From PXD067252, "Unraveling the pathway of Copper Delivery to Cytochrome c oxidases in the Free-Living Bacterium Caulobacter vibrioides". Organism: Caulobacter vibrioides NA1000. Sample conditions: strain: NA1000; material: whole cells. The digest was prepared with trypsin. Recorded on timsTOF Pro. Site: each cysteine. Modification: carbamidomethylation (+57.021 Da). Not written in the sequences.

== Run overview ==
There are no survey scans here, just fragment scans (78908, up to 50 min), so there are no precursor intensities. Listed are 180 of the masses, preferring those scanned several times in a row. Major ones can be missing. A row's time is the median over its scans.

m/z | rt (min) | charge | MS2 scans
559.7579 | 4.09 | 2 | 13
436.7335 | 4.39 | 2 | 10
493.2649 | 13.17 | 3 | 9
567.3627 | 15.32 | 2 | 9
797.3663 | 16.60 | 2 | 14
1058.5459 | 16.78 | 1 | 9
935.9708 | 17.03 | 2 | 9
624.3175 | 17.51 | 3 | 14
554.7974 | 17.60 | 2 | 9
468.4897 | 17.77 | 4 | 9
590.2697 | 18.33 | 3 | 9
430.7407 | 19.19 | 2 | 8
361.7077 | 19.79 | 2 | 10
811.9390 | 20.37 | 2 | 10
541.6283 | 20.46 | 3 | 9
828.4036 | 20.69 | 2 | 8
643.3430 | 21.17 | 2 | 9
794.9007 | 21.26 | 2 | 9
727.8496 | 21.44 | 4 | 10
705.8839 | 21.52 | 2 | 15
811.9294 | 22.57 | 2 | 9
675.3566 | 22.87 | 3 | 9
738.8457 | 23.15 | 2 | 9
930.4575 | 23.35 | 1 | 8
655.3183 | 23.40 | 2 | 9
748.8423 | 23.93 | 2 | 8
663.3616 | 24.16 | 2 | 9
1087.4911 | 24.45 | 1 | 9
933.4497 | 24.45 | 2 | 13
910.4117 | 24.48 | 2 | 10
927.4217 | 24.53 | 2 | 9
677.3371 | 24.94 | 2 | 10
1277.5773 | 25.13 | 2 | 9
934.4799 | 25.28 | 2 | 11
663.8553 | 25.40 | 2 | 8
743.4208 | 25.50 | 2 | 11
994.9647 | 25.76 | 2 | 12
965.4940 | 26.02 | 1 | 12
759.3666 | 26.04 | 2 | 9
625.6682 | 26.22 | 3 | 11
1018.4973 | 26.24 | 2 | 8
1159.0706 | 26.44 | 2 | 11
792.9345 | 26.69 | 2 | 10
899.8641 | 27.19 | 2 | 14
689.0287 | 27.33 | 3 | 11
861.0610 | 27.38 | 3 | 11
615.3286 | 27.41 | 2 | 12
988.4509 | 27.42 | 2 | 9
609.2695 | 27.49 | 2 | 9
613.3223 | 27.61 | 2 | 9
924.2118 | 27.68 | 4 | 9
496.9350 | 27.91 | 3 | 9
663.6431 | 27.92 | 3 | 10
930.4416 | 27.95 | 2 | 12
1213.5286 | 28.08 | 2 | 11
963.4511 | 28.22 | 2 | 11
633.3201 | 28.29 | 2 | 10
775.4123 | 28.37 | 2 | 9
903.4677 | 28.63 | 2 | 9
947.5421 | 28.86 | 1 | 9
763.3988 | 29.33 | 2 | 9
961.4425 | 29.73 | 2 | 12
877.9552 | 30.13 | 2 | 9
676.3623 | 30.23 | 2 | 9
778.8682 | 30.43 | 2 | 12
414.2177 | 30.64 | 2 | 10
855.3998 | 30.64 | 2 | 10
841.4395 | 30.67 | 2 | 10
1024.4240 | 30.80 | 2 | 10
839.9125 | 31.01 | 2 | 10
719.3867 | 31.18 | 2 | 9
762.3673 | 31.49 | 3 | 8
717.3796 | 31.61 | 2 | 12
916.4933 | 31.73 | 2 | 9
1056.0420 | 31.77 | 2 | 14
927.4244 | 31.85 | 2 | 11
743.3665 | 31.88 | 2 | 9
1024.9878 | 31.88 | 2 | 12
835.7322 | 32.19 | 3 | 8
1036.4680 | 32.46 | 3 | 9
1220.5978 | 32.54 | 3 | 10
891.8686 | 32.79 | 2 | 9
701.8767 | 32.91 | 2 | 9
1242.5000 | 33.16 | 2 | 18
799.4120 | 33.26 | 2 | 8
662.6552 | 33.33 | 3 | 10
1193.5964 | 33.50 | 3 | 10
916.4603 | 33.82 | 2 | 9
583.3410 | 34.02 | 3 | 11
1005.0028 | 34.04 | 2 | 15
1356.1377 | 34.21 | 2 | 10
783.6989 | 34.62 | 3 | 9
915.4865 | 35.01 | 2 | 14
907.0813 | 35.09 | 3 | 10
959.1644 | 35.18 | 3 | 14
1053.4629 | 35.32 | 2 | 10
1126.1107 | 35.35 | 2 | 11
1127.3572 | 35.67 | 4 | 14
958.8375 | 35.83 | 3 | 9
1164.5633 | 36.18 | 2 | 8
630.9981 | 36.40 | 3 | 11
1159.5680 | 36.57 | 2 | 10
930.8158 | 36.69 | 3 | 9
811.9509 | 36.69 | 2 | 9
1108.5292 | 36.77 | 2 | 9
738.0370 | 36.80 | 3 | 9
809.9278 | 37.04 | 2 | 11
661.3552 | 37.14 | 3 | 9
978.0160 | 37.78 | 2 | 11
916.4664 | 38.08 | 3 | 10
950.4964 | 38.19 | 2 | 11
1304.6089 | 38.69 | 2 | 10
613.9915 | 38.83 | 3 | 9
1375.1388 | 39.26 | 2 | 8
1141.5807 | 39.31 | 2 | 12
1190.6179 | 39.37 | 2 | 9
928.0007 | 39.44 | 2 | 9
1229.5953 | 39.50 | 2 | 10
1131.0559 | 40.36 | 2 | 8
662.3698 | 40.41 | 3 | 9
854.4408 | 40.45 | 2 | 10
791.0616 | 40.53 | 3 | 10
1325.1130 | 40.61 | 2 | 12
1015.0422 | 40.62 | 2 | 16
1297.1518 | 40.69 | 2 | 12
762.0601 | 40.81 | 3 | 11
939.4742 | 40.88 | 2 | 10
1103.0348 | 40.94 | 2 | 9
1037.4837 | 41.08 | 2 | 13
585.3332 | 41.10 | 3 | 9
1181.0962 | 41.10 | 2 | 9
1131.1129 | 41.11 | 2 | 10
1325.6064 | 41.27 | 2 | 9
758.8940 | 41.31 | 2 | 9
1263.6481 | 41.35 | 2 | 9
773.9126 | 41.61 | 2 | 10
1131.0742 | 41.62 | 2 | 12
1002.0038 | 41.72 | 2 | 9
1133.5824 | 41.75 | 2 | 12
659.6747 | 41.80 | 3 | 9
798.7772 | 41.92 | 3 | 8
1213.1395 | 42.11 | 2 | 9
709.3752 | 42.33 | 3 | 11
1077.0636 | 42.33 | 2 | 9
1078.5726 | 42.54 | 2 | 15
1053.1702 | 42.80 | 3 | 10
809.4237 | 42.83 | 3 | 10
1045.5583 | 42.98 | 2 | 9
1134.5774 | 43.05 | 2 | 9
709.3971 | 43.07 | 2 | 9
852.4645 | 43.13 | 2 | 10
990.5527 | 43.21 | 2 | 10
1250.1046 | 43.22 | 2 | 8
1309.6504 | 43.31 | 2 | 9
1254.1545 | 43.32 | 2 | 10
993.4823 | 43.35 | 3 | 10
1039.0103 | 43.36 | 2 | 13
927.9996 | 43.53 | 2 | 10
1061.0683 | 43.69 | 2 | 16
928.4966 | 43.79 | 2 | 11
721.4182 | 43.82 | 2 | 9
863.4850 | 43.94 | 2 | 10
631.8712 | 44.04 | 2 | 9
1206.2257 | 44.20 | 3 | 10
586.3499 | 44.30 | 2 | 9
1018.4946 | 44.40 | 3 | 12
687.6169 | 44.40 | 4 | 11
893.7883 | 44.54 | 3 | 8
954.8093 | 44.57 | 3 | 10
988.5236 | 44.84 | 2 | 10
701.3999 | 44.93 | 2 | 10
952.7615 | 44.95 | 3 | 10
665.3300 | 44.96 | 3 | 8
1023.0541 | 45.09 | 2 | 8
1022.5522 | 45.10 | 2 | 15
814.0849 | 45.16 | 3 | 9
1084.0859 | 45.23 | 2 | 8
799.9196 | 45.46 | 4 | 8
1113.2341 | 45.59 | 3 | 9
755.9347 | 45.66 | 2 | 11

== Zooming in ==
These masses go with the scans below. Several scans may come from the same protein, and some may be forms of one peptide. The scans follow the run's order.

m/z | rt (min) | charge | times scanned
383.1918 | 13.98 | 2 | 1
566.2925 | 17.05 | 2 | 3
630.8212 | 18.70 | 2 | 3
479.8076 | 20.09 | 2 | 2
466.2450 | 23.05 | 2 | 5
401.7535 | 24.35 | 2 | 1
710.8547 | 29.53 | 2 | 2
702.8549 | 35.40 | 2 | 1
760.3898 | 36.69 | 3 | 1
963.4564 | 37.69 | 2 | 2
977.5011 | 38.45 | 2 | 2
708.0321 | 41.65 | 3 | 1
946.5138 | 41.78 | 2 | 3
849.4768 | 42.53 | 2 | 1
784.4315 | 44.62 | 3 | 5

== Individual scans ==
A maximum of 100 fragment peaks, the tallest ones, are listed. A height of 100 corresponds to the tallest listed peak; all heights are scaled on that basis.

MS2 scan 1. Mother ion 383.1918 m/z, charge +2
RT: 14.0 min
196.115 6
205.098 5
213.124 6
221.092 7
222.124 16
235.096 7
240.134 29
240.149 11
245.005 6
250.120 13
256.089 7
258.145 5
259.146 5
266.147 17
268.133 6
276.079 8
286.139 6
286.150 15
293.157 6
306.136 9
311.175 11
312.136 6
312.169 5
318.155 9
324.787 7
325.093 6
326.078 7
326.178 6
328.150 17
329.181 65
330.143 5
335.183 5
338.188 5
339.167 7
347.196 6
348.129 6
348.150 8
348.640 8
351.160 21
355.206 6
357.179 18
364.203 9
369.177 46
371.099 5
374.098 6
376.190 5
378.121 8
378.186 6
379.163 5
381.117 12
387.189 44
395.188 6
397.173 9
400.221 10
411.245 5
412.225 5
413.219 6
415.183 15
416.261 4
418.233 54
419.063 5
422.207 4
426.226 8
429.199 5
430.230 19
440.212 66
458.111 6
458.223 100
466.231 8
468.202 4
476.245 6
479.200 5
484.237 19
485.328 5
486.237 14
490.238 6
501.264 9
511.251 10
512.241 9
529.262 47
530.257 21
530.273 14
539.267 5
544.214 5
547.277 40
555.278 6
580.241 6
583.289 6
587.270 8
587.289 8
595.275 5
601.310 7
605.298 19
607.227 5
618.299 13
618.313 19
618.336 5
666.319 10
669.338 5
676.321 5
Match: FAEKEAA (99%)
Protein: Large ribosomal subunit protein uL4 (rplD, B8H4D5)
Fragment annotation: y4 (418.233) | y5 (547.277) | y6 (618.313) | b5 (605.298) | y4-H2O (400.221) | y5-H2O (529.262) | b3-H2O (330.143) | b5-H2O (587.289)

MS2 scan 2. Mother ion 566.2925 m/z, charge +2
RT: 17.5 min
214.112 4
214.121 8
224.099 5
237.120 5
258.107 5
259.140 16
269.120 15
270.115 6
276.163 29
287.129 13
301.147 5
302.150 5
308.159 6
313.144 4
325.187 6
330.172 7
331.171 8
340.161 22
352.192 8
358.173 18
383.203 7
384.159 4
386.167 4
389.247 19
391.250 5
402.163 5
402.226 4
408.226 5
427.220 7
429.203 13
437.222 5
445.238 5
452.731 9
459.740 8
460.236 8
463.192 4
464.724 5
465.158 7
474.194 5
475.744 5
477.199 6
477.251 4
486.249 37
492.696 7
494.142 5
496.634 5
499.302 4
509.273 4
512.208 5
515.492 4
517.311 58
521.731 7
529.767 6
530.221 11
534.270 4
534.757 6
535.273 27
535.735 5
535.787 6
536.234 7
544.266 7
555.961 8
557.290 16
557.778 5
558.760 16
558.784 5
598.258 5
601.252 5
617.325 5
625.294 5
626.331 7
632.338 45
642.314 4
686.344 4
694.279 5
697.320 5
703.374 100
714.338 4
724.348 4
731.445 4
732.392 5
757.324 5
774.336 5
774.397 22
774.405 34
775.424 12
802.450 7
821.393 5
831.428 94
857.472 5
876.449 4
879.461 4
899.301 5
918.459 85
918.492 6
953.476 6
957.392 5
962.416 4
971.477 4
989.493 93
Match: AAASGAADQITR (99%)
Protein: phosphoenolpyruvate--protein phosphotransferase (CCNA_00571, A0A0H3C647)
Fragment annotation: y2 (276.163) | y3 (389.247) | y4 (517.311) | y5 (632.338) | y6 (703.374) | y6 2+ (352.192) | y7 (774.405) | y8 (831.428) | y9 (918.459) | y9 2+ (459.740) | y10 (989.493) | b3 (214.121) | b4 (301.147) | b5 (358.173) | b6 (429.203) | y2-NH3 (259.140) | y4-H2O (499.302) | y6-NH3 (686.344) | y10-H2O (971.477) | y10-H2O 2+ (486.249) | b5-H2O (340.161) | parent-H2O 2+ (557.290) | parent-NH3 2+ (557.778) | internal AAD (258.107) | internal AADQ (386.167)

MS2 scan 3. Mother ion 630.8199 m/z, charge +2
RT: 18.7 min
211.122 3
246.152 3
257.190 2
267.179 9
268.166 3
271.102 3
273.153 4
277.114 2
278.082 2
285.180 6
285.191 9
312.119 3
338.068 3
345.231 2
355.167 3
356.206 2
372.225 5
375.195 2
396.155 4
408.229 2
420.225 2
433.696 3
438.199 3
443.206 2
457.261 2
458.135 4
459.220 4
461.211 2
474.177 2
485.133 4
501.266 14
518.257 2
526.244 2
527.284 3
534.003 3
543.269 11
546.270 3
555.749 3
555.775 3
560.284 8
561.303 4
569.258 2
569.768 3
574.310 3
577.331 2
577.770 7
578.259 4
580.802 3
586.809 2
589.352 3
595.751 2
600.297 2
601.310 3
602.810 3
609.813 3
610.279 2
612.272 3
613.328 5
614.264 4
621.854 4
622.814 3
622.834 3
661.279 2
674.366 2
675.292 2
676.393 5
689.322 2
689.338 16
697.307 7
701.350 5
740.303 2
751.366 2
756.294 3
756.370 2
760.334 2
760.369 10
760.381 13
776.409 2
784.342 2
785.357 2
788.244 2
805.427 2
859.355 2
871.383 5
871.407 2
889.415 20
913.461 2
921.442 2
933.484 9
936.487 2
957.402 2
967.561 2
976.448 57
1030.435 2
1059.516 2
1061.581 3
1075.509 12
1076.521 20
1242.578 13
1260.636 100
Match: GKVSEAEWQAR (99%)
Protein: Putative aldolase class 2 protein CC_1201 (CC_1201, Q9A8Z4)
Fragment annotation: y2 (246.152) | y4 (560.284) | y5 (689.338) | y6 (760.369) | y7 (889.415) | y8 (976.448) | y9 (1075.509) | b3 (285.191) | b4 (372.225) | b5 (501.266) | b7 (701.350) | y3-H2O (356.206) | y4-NH3 (543.269) | y7-H2O (871.407) | b3-H2O (267.179) | b3-NH3 (268.166) | parent (1260.636)
Probable co-eluting peptide: AQKQESIESLK, 2+, precursor 630.84. Ions: y5 (589.352) | y7 (805.427) | y8 (933.484) | y9 (1061.581)

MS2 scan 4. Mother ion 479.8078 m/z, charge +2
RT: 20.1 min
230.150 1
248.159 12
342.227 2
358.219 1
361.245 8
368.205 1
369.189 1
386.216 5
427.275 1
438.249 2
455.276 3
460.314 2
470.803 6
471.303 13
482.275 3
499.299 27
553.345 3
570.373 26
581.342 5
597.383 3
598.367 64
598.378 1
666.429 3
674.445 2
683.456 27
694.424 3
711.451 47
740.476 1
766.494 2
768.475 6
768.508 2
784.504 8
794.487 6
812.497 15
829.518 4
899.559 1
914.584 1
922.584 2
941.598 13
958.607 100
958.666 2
Match: RQTLVLTK (99%)
Protein: Large ribosomal subunit protein uL4 (rplD, B8H4D5)
Fragment annotation: y2 (248.159) | y3 (361.245) | y4 (460.314) | y6 (674.445) | b3 (386.216) | b4 (499.299) | b5 (598.367) | b6 (711.451) | b7 (812.497) | y2-H2O (230.150) | b3-H2O (368.205) | b3-NH3 (369.189) | b4-NH3 (482.275) | b5-NH3 (581.342) | b6-NH3 (694.424) | b7-H2O (794.487) | a3 (358.219) | a4 (471.303) | a5 (570.373) | a6 (683.456) | a7 (784.504) | parent-H2O 2+ (470.803) | parent (958.607)

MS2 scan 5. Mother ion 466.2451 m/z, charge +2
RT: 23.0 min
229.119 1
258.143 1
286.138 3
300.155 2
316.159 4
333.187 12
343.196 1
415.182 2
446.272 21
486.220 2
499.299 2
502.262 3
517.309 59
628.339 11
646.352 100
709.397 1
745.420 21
Match: DAVEAISAR (99%)
Protein: Large ribosomal subunit protein uL4 (rplD, B8H4D5)
Fragment annotation: y3 (333.187) | y4 (446.272) | y5 (517.309) | y6 (646.352) | y7 (745.420) | b3 (286.138) | b4 (415.182) | b5 (486.220) | y3-NH3 (316.159) | y5-H2O (499.299) | y6-H2O (628.339) | a3 (258.143) | internal VE (229.119) | internal AVE (300.155) | internal AISA (343.196)

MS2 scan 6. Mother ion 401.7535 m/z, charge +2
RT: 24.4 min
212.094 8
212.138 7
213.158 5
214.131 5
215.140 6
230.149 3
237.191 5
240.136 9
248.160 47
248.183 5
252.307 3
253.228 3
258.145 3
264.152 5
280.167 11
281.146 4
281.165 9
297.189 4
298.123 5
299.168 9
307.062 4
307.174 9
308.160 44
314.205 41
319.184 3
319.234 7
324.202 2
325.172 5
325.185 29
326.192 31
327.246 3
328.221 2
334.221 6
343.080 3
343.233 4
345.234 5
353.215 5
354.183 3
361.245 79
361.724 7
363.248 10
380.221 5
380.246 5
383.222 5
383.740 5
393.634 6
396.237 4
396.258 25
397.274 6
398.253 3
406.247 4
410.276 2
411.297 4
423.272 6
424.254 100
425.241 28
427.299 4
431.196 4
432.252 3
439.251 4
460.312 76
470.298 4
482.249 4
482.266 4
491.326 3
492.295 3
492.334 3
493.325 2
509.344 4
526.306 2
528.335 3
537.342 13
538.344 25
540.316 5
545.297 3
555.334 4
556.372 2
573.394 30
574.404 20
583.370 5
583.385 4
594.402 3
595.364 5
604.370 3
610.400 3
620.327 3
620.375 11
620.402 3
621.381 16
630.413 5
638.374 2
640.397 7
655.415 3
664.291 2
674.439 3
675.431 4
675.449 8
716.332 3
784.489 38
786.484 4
Relative to scan 4, this peptide measures about 156.11 Da lighter. Recurring here: that scan's y2, y3, y4 and y6.
Match: QTLVLTK (98%)
Protein: Large ribosomal subunit protein uL4 (rplD, B8H4D5)
Fragment annotation: y2 (248.160) | y3 (361.245) | y4 (460.312) | y5 (573.394) | y6 (674.439) | y2-H2O (230.149) | y3-H2O (343.233) | y5-NH3 (556.372) | b3-H2O (325.185) | b4-H2O (424.254) | b4-NH3 (425.241) | b5-H2O (537.342) | internal LV (213.158) | internal TL (215.140) | internal TLV (314.205)

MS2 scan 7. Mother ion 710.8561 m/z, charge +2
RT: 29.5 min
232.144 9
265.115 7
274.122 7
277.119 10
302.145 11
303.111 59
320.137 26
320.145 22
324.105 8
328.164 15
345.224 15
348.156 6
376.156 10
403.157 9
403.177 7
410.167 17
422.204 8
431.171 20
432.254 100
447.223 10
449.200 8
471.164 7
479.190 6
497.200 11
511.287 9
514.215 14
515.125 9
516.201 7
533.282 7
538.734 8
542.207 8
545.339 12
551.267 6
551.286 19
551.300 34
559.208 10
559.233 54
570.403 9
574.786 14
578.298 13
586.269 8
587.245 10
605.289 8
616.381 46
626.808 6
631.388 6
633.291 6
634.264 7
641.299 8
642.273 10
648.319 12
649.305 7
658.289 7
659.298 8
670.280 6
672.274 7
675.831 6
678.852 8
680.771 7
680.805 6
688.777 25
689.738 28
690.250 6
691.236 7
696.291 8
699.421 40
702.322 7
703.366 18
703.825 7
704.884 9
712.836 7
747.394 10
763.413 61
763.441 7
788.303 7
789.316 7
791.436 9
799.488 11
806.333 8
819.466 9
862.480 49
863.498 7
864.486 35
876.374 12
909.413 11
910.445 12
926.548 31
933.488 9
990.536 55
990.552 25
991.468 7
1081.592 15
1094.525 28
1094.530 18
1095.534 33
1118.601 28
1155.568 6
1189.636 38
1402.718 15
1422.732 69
Match: ACAQQVM(ox)ALSIGR (99%)
Protein: Putative aldolase class 2 protein CC_1201 (CC_1201, Q9A8Z4)
Fragment annotation: y2 (232.144) | y3 (345.224) | y4 (432.254) | y5 (545.339) | y6 (616.381) | y7 (763.413) | y8 (862.480) | y9 (990.536) | y10 (1118.601) | y11 (1189.636) | b3 (303.111) | b4 (431.171) | b5 (559.233) | b6 (658.289) | b8 (876.374) | y9-CH4SO (926.548) | y10-NH3 2+ (551.286) | b5-NH3 (542.207) | b7-NH3 (788.303) | a4 (403.177) | parent-CH4SO 2+ (678.852) | internal AQQ (328.164)

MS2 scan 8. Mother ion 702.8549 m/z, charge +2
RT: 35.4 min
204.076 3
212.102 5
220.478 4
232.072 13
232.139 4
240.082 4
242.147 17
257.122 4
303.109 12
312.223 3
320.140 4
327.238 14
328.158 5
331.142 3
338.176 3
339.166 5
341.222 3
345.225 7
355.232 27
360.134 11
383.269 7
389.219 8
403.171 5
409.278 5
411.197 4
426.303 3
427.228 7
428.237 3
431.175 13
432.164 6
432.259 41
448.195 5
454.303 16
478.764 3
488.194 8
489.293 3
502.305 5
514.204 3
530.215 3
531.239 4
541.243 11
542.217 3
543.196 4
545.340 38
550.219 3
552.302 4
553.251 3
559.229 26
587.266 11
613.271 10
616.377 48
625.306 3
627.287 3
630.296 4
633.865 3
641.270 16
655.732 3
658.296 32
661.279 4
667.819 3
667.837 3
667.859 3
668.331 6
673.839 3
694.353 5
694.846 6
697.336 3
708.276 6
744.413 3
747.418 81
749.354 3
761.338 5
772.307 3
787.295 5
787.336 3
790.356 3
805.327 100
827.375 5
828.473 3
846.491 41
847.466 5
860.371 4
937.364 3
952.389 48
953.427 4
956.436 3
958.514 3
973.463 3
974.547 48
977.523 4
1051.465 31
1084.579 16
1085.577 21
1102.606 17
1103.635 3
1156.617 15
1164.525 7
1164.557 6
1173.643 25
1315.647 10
Relative to scan 7, this peptide measures about 16.00 Da lighter. Recurring here: that scan's b4, b5, b6, y2, y3, y4, y5 and y6. Moved by the same mass: scan 7's b8 to 860.371, y7 to 747.418, y8 to 846.491, y9 to 974.547, y10 to 1102.606.
Match: ACAQQVMALSIGR (99%)
Protein: Putative aldolase class 2 protein CC_1201 (CC_1201, Q9A8Z4)
Fragment annotation: y2 (232.139) | y3 (345.225) | y4 (432.259) | y5 (545.340) | y6 (616.377) | y7 (747.418) | y8 (846.491) | y9 (974.547) | y10 (1102.606) | y11 (1173.643) | b2 (232.072) | b3 (303.109) | b4 (431.175) | b5 (559.229) | b6 (658.296) | b8 (860.371) | b9 (973.463) | y8-H2O (828.473) | y9-H2O 2+ (478.764) | y10-H2O (1084.579) | y10-NH3 (1085.577) | y11-NH3 (1156.617) | y12-H2O (1315.647) | b6-NH3 (641.270) | b7-NH3 (772.307) | b9-NH3 (956.436) | a2 (204.076) | parent-NH3 2+ (694.353) | internal CAQ (360.134) | internal AQQV (427.228) | internal CAQQ (488.194)
Probable co-eluting peptide: AAVIVFPGSNCDR, 2+, precursor 703.35. Ions: b4 (355.232) | b5 (454.303) | y6 (708.276) | y7 (805.327) | y8 (952.389) | y9 (1051.465)

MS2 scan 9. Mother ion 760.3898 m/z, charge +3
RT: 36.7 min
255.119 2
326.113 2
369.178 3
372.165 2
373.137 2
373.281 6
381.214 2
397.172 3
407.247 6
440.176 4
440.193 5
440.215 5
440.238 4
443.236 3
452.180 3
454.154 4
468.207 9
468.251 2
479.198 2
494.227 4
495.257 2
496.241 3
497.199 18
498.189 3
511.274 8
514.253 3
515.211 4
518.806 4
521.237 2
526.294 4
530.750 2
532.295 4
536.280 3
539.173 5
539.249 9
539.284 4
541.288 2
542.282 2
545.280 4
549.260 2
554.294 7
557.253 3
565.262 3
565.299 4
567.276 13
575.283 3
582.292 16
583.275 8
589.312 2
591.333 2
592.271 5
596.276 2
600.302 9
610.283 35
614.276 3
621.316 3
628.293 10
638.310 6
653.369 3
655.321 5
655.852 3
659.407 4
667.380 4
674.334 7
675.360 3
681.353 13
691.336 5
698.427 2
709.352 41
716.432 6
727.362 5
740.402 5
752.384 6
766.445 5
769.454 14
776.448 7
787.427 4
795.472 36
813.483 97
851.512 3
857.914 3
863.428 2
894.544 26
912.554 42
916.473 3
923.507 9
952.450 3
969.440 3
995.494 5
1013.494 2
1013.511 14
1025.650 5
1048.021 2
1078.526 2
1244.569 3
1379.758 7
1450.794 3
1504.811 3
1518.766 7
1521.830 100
Match: AILAAHQAFLDDPELYAGAHR (90%)
Protein: phosphoenolpyruvate--protein phosphotransferase (CCNA_00571, A0A0H3C647)
Fragment annotation: y4 (440.238) | y5 (511.274) | y6 (674.334) | y7 (787.427) | y8 (916.473) | y9 (1013.511) | y19 2+ (1048.021) | b8 (776.448) | b9 (923.507) | b10 2+ (518.806) | y9-H2O (995.494)

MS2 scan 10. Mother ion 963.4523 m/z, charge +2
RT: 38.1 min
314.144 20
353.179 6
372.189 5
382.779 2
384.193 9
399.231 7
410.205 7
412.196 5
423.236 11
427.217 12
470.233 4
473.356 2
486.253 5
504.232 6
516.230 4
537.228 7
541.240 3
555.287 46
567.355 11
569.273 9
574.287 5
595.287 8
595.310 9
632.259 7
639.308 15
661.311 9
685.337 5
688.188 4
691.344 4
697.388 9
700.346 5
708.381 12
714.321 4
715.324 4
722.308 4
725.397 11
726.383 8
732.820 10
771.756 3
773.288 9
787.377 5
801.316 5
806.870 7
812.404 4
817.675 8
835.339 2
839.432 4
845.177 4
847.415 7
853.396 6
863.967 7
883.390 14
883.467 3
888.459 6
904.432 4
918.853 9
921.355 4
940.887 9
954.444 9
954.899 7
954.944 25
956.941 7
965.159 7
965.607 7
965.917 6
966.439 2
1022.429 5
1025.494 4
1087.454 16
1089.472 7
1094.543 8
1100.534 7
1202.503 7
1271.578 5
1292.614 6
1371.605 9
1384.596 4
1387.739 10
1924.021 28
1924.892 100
Match: ANQLQGLNGEDFSEFTR (90%)
Protein: Ice nucleation protein (CCNA_02815, A0A0H3CD61)
Fragment annotation: y3 (423.236) | y5 (639.308) | y9 (1087.454) | y12 (1371.605) | y14 2+ (806.870) | b3 (314.144) | b5 (555.287) | b7 (725.397) | b8 (839.432) | b10 (1025.494) | y7-H2O (883.390) | b4-NH3 (410.205) | b6-NH3 (595.287) | parent-H2O 2+ (954.444) | parent-NH3 2+ (954.944)

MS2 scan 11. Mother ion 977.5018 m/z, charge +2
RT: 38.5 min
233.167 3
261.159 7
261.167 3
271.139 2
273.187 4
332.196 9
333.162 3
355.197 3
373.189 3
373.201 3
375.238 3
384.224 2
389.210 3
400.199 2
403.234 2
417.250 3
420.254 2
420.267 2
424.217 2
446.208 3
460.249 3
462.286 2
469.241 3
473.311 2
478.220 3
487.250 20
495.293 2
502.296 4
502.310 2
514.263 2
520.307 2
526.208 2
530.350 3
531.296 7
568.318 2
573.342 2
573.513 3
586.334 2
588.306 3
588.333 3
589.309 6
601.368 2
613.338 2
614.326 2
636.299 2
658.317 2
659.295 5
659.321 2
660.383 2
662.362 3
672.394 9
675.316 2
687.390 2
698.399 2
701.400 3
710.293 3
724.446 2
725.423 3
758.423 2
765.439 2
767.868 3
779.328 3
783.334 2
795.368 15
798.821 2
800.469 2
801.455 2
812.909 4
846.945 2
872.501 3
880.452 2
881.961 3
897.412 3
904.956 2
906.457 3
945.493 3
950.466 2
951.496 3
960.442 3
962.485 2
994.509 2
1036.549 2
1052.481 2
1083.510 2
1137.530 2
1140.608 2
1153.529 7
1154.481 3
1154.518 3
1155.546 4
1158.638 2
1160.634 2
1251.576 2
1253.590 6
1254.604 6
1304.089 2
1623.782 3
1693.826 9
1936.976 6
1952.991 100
Match: no reliable match
Several fragments fit a peptide of similar m/z: FLAAQGLVAWTHGNNPEK, 2+, precursor 977.00. Ions: b2 (261.159) | b3 (332.196) | b4 (403.234) | y4 (487.250) | b5 (531.296) | y6 (658.317) | b7 (701.400) | b8 (800.469) | b11 (1158.638)

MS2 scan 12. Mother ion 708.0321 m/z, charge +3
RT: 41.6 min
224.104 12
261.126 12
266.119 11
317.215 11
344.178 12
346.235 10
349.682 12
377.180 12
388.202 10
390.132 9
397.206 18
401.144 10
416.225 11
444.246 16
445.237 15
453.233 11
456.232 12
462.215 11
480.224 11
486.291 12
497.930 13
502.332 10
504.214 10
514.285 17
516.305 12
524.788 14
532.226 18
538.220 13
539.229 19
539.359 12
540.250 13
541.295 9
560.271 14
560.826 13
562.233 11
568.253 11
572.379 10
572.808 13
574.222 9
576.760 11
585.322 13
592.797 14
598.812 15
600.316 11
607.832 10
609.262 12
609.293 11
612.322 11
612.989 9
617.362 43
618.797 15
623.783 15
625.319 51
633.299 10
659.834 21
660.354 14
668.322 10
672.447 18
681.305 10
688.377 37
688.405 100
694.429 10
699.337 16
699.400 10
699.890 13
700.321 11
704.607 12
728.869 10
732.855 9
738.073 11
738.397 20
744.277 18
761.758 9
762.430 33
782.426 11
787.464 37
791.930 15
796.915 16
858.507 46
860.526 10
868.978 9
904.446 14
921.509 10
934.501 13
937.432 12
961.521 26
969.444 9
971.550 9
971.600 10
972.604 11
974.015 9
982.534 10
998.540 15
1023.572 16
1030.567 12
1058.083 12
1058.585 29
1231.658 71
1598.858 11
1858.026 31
Match: EAGEGVAHEEAALAVALETVR (90%)
Protein: phosphoenolpyruvate--protein phosphotransferase (CCNA_00571, A0A0H3C647)
Fragment annotation: y5 (617.362) | y6 (688.405) | y7 (787.464) | y8 (858.507) | y9 (971.600) | y9 2+ (486.291) | y19 2+ (961.521) | b14 2+ (668.322) | b13-H2O 2+ (623.783) | y9 isotope (972.604)

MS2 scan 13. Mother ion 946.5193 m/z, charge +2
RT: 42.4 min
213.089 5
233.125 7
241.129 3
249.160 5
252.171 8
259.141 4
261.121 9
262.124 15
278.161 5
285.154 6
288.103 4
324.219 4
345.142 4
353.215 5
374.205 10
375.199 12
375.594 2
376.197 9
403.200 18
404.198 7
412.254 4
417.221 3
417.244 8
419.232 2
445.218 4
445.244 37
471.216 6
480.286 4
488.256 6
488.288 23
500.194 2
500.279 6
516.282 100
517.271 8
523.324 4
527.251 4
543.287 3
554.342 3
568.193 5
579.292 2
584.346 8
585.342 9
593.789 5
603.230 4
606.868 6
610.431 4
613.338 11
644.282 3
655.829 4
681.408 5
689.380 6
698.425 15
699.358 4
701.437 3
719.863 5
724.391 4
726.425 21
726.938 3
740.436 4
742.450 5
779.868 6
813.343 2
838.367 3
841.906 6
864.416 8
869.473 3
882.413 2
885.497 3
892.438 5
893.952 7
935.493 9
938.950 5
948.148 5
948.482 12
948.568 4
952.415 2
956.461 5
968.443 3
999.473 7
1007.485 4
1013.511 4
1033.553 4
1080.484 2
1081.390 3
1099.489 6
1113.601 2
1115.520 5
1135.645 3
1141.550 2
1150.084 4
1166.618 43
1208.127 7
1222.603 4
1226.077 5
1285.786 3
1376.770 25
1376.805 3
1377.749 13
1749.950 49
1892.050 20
Match: AAPYLPIPAEENPALGLR (90%)
Protein: phosphoenolpyruvate--protein phosphotransferase (CCNA_00571, A0A0H3C647)
Fragment annotation: y7 (740.436) | y8 (869.473) | y11 (1166.618) | y13 (1376.770) | y16 (1749.950) | b4 (403.200) | b5 (516.282) | b6 (613.338) | b7 (726.425) | a5 (488.288) | a6 (585.342) | a7 (698.425) | internal PYL (374.205) | internal APYL (445.244) | internal PYLPI (584.346)

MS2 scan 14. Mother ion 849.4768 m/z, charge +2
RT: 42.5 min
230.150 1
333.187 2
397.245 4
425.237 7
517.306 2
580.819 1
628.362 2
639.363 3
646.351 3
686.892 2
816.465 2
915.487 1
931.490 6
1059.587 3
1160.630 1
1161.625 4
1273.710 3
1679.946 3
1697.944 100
Compared with scan 5, the neutral mass is about 766.46 Da heavier. Shared peaks include that scan's y3, y5 and y6.
Match: (pyro)-QTLVLTKDAVEAISAR (99%)
Protein: Large ribosomal subunit protein uL4 (rplD, B8H4D5)
Fragment annotation: y3 (333.187) | y5 (517.306) | y6 (646.351) | y8 (816.465) | y9 (931.490) | y10 (1059.587) | y11 (1160.630) | y11 2+ (580.819) | y12 (1273.710) | y13 2+ (686.892) | b4 (425.237) | b6 (639.363) | y12-H2O 2+ (628.362) | a4 (397.245) | parent (1697.944)

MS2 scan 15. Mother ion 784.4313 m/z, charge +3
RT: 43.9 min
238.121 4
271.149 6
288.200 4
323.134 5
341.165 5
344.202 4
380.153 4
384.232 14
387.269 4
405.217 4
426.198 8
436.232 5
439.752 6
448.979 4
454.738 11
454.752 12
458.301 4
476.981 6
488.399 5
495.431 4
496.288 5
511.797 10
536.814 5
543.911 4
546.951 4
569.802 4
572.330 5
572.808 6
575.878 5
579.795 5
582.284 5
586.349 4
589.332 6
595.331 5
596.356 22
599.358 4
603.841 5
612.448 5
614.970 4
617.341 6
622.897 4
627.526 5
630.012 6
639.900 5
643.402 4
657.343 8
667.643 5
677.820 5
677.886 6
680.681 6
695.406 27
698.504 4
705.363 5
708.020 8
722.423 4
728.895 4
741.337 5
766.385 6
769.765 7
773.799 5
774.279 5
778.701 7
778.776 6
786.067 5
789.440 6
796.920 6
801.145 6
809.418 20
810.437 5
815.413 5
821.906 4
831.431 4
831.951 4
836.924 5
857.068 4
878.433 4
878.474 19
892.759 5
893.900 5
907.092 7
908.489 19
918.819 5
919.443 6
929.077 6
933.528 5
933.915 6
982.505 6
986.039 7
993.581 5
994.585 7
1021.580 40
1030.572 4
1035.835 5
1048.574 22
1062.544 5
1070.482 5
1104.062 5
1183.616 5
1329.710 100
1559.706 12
Match: RNIPNVDVLPNAGLNVYDVLR (99%)
Protein: Large ribosomal subunit protein uL4 (rplD, B8H4D5)
Fragment annotation: y2 (288.200) | y3 (387.269) | y7 (878.474) | y8 2+ (496.288) | y9 (1048.574) | y11 2+ (617.341) | b2 (271.149) | b3 (384.232) | b5 (595.331) | b7 (809.418) | b7 2+ (405.217) | b8 (908.489) | b8 2+ (454.752) | b9 (1021.580) | y9-H2O (1030.572) | y12-NH3 2+ (657.343) | b14-NH3 2+ (728.895) | a9 (993.581) | internal PNVD (426.198)

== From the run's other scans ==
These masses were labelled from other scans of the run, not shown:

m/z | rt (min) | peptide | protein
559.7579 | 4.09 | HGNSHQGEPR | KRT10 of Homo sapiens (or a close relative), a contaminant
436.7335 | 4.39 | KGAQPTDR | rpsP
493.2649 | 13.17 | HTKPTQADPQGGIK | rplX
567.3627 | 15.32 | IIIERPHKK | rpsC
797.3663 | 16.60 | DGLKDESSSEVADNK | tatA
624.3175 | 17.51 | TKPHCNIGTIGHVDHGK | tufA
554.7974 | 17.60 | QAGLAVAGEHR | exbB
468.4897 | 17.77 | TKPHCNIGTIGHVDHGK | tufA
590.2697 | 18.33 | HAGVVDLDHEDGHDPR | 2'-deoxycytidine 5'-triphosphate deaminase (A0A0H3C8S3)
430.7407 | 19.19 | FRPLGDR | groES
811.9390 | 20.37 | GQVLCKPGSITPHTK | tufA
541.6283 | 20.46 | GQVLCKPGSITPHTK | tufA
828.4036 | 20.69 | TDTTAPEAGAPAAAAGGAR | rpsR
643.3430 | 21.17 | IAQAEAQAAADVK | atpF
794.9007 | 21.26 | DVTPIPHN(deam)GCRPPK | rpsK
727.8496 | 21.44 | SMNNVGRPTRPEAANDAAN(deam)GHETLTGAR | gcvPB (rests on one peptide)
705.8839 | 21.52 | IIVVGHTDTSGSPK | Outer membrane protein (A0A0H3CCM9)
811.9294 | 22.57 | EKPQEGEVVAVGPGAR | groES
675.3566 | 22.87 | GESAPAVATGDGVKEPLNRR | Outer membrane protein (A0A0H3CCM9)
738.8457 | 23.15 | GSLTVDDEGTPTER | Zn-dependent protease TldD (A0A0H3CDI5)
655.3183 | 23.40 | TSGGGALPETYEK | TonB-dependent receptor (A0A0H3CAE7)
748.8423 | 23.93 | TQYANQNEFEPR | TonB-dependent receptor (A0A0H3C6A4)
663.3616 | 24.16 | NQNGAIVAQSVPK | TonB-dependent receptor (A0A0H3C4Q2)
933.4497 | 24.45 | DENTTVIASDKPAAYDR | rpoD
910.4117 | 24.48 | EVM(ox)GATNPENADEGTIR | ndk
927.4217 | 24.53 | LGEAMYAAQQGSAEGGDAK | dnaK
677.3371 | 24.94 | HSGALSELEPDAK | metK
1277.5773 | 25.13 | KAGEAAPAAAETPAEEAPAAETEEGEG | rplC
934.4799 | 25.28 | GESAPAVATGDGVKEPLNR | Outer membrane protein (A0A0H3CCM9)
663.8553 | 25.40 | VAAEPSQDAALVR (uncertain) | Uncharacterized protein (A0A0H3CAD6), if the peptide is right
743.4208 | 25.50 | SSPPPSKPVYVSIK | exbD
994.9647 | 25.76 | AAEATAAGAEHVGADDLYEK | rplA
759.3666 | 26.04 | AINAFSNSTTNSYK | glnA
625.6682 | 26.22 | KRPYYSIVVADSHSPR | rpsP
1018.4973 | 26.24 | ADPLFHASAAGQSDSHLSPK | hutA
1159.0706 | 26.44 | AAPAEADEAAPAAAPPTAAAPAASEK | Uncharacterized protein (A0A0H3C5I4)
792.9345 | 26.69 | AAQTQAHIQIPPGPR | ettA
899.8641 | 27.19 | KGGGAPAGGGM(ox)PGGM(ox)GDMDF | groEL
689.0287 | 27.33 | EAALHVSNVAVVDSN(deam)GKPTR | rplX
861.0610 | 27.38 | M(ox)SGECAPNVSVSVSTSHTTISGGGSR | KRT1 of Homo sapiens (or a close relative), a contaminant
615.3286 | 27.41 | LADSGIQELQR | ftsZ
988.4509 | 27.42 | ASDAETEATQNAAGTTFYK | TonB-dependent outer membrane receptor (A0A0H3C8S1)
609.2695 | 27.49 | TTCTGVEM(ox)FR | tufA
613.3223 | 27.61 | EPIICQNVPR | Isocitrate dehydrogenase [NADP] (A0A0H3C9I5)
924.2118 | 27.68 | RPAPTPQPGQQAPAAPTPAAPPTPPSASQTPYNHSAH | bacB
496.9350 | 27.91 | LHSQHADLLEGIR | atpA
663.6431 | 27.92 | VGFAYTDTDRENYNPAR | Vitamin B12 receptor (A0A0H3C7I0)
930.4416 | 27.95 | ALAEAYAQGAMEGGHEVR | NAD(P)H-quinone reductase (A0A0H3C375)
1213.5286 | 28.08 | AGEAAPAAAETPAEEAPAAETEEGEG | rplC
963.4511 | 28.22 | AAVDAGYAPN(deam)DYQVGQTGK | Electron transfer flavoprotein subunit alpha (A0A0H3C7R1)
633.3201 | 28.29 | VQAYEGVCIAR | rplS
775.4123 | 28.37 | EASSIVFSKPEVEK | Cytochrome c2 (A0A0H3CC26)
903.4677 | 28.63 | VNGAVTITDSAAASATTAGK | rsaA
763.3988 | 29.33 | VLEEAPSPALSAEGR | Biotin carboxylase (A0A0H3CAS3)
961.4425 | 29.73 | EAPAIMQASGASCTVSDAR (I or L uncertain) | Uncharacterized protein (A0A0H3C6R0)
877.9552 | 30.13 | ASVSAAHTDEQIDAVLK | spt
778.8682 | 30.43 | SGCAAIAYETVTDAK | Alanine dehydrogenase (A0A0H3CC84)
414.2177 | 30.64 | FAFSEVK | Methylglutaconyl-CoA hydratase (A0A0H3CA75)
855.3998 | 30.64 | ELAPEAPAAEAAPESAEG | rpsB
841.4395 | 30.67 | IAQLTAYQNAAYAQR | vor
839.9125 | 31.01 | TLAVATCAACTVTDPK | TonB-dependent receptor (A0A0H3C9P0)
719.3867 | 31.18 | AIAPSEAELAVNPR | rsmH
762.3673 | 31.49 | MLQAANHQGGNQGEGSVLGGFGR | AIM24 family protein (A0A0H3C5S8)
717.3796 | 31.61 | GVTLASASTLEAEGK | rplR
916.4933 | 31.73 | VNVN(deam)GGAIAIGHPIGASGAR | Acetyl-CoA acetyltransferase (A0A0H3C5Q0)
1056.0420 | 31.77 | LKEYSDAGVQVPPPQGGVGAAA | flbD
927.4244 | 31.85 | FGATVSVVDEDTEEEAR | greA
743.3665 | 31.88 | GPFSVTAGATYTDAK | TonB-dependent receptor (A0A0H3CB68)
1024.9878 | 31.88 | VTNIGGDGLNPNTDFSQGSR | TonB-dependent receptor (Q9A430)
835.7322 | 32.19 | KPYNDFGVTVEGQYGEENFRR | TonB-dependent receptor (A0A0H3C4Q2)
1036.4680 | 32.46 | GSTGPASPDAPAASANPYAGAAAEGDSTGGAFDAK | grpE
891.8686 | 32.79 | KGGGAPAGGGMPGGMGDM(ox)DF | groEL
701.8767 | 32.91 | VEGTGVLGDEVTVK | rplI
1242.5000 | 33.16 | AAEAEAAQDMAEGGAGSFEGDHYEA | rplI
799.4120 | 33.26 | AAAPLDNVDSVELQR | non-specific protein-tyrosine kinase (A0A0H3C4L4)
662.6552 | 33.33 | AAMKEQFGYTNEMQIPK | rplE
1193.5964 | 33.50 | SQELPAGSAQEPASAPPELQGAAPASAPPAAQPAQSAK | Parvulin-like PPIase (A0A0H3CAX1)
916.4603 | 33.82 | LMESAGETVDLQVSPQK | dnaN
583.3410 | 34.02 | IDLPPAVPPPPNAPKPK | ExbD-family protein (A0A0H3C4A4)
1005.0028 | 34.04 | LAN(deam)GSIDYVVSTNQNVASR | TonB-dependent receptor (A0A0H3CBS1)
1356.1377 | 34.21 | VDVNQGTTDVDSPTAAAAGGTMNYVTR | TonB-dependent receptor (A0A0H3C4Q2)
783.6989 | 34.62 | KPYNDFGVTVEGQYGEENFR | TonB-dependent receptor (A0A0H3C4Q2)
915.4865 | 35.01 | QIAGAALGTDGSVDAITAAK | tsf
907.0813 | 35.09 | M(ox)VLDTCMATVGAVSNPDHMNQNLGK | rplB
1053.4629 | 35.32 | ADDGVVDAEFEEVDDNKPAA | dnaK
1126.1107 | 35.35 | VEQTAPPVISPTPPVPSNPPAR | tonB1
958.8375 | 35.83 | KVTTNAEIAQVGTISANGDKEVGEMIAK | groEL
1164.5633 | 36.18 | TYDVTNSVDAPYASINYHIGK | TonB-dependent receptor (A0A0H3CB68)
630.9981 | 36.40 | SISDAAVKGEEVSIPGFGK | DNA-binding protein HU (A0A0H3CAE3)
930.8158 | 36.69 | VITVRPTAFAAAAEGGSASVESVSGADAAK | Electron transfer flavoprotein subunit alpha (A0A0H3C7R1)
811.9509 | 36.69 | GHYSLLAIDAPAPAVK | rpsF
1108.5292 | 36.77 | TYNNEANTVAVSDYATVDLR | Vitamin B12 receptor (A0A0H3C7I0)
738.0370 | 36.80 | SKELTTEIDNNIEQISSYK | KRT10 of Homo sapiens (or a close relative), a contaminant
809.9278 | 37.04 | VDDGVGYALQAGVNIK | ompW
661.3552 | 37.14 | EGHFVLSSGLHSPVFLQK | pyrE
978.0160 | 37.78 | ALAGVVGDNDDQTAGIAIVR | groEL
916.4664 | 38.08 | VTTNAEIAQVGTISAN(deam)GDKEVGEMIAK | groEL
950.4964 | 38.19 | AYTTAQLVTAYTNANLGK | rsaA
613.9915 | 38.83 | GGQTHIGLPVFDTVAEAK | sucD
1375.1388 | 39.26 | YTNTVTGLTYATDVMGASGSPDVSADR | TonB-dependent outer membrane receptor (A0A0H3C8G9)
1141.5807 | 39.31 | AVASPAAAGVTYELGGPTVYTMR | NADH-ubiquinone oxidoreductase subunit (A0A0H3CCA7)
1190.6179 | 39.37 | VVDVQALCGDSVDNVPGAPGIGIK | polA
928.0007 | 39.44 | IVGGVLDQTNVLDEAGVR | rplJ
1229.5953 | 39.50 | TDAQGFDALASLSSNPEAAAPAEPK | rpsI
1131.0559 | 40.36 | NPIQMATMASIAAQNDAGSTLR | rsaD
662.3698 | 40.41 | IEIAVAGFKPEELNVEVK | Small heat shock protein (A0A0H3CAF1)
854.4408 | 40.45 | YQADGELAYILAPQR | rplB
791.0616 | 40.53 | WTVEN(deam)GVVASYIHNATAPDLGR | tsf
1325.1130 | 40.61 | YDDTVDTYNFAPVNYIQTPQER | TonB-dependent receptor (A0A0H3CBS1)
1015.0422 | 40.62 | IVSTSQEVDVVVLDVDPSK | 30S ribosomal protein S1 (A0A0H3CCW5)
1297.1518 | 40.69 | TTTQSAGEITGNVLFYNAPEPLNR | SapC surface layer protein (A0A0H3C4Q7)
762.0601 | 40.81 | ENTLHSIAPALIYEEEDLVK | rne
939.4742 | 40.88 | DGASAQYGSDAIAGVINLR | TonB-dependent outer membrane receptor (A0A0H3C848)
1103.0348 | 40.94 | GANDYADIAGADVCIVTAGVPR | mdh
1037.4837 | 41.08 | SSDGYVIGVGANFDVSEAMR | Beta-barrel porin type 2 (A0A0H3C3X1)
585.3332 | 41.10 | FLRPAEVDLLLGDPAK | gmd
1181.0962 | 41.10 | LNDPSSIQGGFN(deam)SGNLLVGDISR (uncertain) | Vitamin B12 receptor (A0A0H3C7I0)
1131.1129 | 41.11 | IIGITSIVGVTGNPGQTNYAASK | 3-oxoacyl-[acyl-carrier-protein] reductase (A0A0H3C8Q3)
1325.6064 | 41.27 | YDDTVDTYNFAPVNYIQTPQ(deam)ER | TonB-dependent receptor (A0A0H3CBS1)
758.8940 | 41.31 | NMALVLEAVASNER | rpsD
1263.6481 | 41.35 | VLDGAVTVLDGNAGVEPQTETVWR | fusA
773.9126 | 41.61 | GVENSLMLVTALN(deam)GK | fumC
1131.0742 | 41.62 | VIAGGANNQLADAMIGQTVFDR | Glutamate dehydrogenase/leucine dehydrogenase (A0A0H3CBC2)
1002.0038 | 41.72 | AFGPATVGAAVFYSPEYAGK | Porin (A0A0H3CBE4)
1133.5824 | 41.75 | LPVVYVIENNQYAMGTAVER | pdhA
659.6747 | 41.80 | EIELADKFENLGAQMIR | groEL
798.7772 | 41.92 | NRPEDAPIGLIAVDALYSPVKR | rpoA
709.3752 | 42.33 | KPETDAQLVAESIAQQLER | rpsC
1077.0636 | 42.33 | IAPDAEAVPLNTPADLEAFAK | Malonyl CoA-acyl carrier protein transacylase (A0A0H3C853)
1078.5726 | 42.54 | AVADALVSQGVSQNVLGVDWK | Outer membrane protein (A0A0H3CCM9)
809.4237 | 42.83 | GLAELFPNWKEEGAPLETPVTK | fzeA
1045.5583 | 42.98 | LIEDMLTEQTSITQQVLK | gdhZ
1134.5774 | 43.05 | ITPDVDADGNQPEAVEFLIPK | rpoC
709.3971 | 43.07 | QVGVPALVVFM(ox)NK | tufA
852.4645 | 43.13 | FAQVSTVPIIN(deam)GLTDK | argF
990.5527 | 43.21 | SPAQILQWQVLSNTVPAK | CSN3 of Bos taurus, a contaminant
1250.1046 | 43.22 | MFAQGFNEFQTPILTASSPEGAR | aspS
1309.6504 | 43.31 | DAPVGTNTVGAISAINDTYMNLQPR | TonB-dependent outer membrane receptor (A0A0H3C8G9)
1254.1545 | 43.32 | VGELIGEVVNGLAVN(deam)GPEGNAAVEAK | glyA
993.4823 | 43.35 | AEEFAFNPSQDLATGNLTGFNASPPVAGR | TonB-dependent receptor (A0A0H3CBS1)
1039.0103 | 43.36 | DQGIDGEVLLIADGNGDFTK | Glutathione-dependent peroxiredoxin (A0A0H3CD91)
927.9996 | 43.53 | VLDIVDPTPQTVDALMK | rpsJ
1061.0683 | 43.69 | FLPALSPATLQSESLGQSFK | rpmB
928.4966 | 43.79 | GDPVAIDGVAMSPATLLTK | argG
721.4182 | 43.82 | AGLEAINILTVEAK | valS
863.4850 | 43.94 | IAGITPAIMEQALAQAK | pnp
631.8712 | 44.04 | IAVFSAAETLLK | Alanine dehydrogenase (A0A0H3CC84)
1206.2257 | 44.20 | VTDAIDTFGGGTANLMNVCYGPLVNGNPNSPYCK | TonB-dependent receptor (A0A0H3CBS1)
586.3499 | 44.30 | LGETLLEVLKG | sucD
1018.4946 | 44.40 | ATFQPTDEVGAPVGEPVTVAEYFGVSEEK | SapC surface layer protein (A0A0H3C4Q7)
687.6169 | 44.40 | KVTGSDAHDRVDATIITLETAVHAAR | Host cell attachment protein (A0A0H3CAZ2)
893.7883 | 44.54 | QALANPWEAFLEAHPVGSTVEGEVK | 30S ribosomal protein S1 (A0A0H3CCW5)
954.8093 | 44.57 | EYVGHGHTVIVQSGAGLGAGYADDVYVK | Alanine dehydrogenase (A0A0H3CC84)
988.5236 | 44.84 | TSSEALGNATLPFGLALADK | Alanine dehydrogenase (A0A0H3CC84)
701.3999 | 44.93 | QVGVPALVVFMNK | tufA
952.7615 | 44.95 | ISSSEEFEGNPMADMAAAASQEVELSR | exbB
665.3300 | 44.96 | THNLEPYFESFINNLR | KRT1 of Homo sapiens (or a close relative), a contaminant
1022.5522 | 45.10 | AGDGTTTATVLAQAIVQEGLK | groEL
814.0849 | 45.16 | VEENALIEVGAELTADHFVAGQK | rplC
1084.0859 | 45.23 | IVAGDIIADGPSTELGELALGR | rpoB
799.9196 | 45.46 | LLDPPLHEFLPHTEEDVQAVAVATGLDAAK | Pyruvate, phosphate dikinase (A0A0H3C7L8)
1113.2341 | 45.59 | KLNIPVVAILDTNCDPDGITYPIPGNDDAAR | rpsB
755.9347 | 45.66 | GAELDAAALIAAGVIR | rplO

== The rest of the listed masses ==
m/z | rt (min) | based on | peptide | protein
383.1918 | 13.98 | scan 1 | FAEKEAA | rplD
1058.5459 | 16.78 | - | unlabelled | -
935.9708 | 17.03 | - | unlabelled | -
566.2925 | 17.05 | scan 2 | AAASGAADQITR | phosphoenolpyruvate--protein phosphotransferase (A0A0H3C647)
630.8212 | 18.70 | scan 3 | GKVSEAEWQAR | CC_1201
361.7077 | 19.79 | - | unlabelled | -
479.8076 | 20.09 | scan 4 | RQTLVLTK | rplD
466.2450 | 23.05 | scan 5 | DAVEAISAR | rplD
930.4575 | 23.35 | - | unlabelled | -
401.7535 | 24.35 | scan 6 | QTLVLTK | rplD
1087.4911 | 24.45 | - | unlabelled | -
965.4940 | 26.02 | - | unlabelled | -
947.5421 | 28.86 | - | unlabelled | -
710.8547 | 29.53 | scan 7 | ACAQQVM(ox)ALSIGR | CC_1201
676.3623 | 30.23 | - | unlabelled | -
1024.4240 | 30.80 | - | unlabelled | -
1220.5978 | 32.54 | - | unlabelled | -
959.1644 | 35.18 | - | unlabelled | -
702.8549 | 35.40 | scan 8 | ACAQQVMALSIGR | CC_1201
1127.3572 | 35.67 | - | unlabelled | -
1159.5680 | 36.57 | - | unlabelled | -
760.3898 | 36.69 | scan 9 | AILAAHQAFLDDPELYAGAHR | phosphoenolpyruvate--protein phosphotransferase (A0A0H3C647)
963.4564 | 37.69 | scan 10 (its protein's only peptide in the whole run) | ANQLQGLNGEDFSEFTR | Ice nucleation protein (A0A0H3CD61) (rests on one peptide)
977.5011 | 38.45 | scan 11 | unlabelled | -
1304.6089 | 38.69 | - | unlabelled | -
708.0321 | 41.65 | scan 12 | EAGEGVAHEEAALAVALETVR | phosphoenolpyruvate--protein phosphotransferase (A0A0H3C647)
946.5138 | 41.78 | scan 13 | AAPYLPIPAEENPALGLR | phosphoenolpyruvate--protein phosphotransferase (A0A0H3C647)
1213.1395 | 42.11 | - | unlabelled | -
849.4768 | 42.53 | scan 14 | (pyro)-QTLVLTKDAVEAISAR | rplD
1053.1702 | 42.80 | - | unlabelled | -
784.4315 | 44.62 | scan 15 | RNIPNVDVLPNAGLNVYDVLR | rplD
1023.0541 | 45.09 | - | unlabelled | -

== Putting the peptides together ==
- Scans 1, 4, 5, 6, 14 and 15: 6 peptides of Large ribosomal subunit protein uL4 (rplD, B8H4D5). These scans cover residues 168-212 of its 212 residues.
- Scans 2, 9, 12 and 13: 4 peptides of phosphoenolpyruvate--protein phosphotransferase (CCNA_00571, A0A0H3C647). These scans cover residues 187-198, 342-362, 378-398 and 646-663 of its 878 residues.
- Scans 3, 7 and 8: 2 peptides of Putative aldolase class 2 protein CC_1201 (CC_1201, Q9A8Z4). These scans cover residues 13-23 and 199-211 of its 257 residues.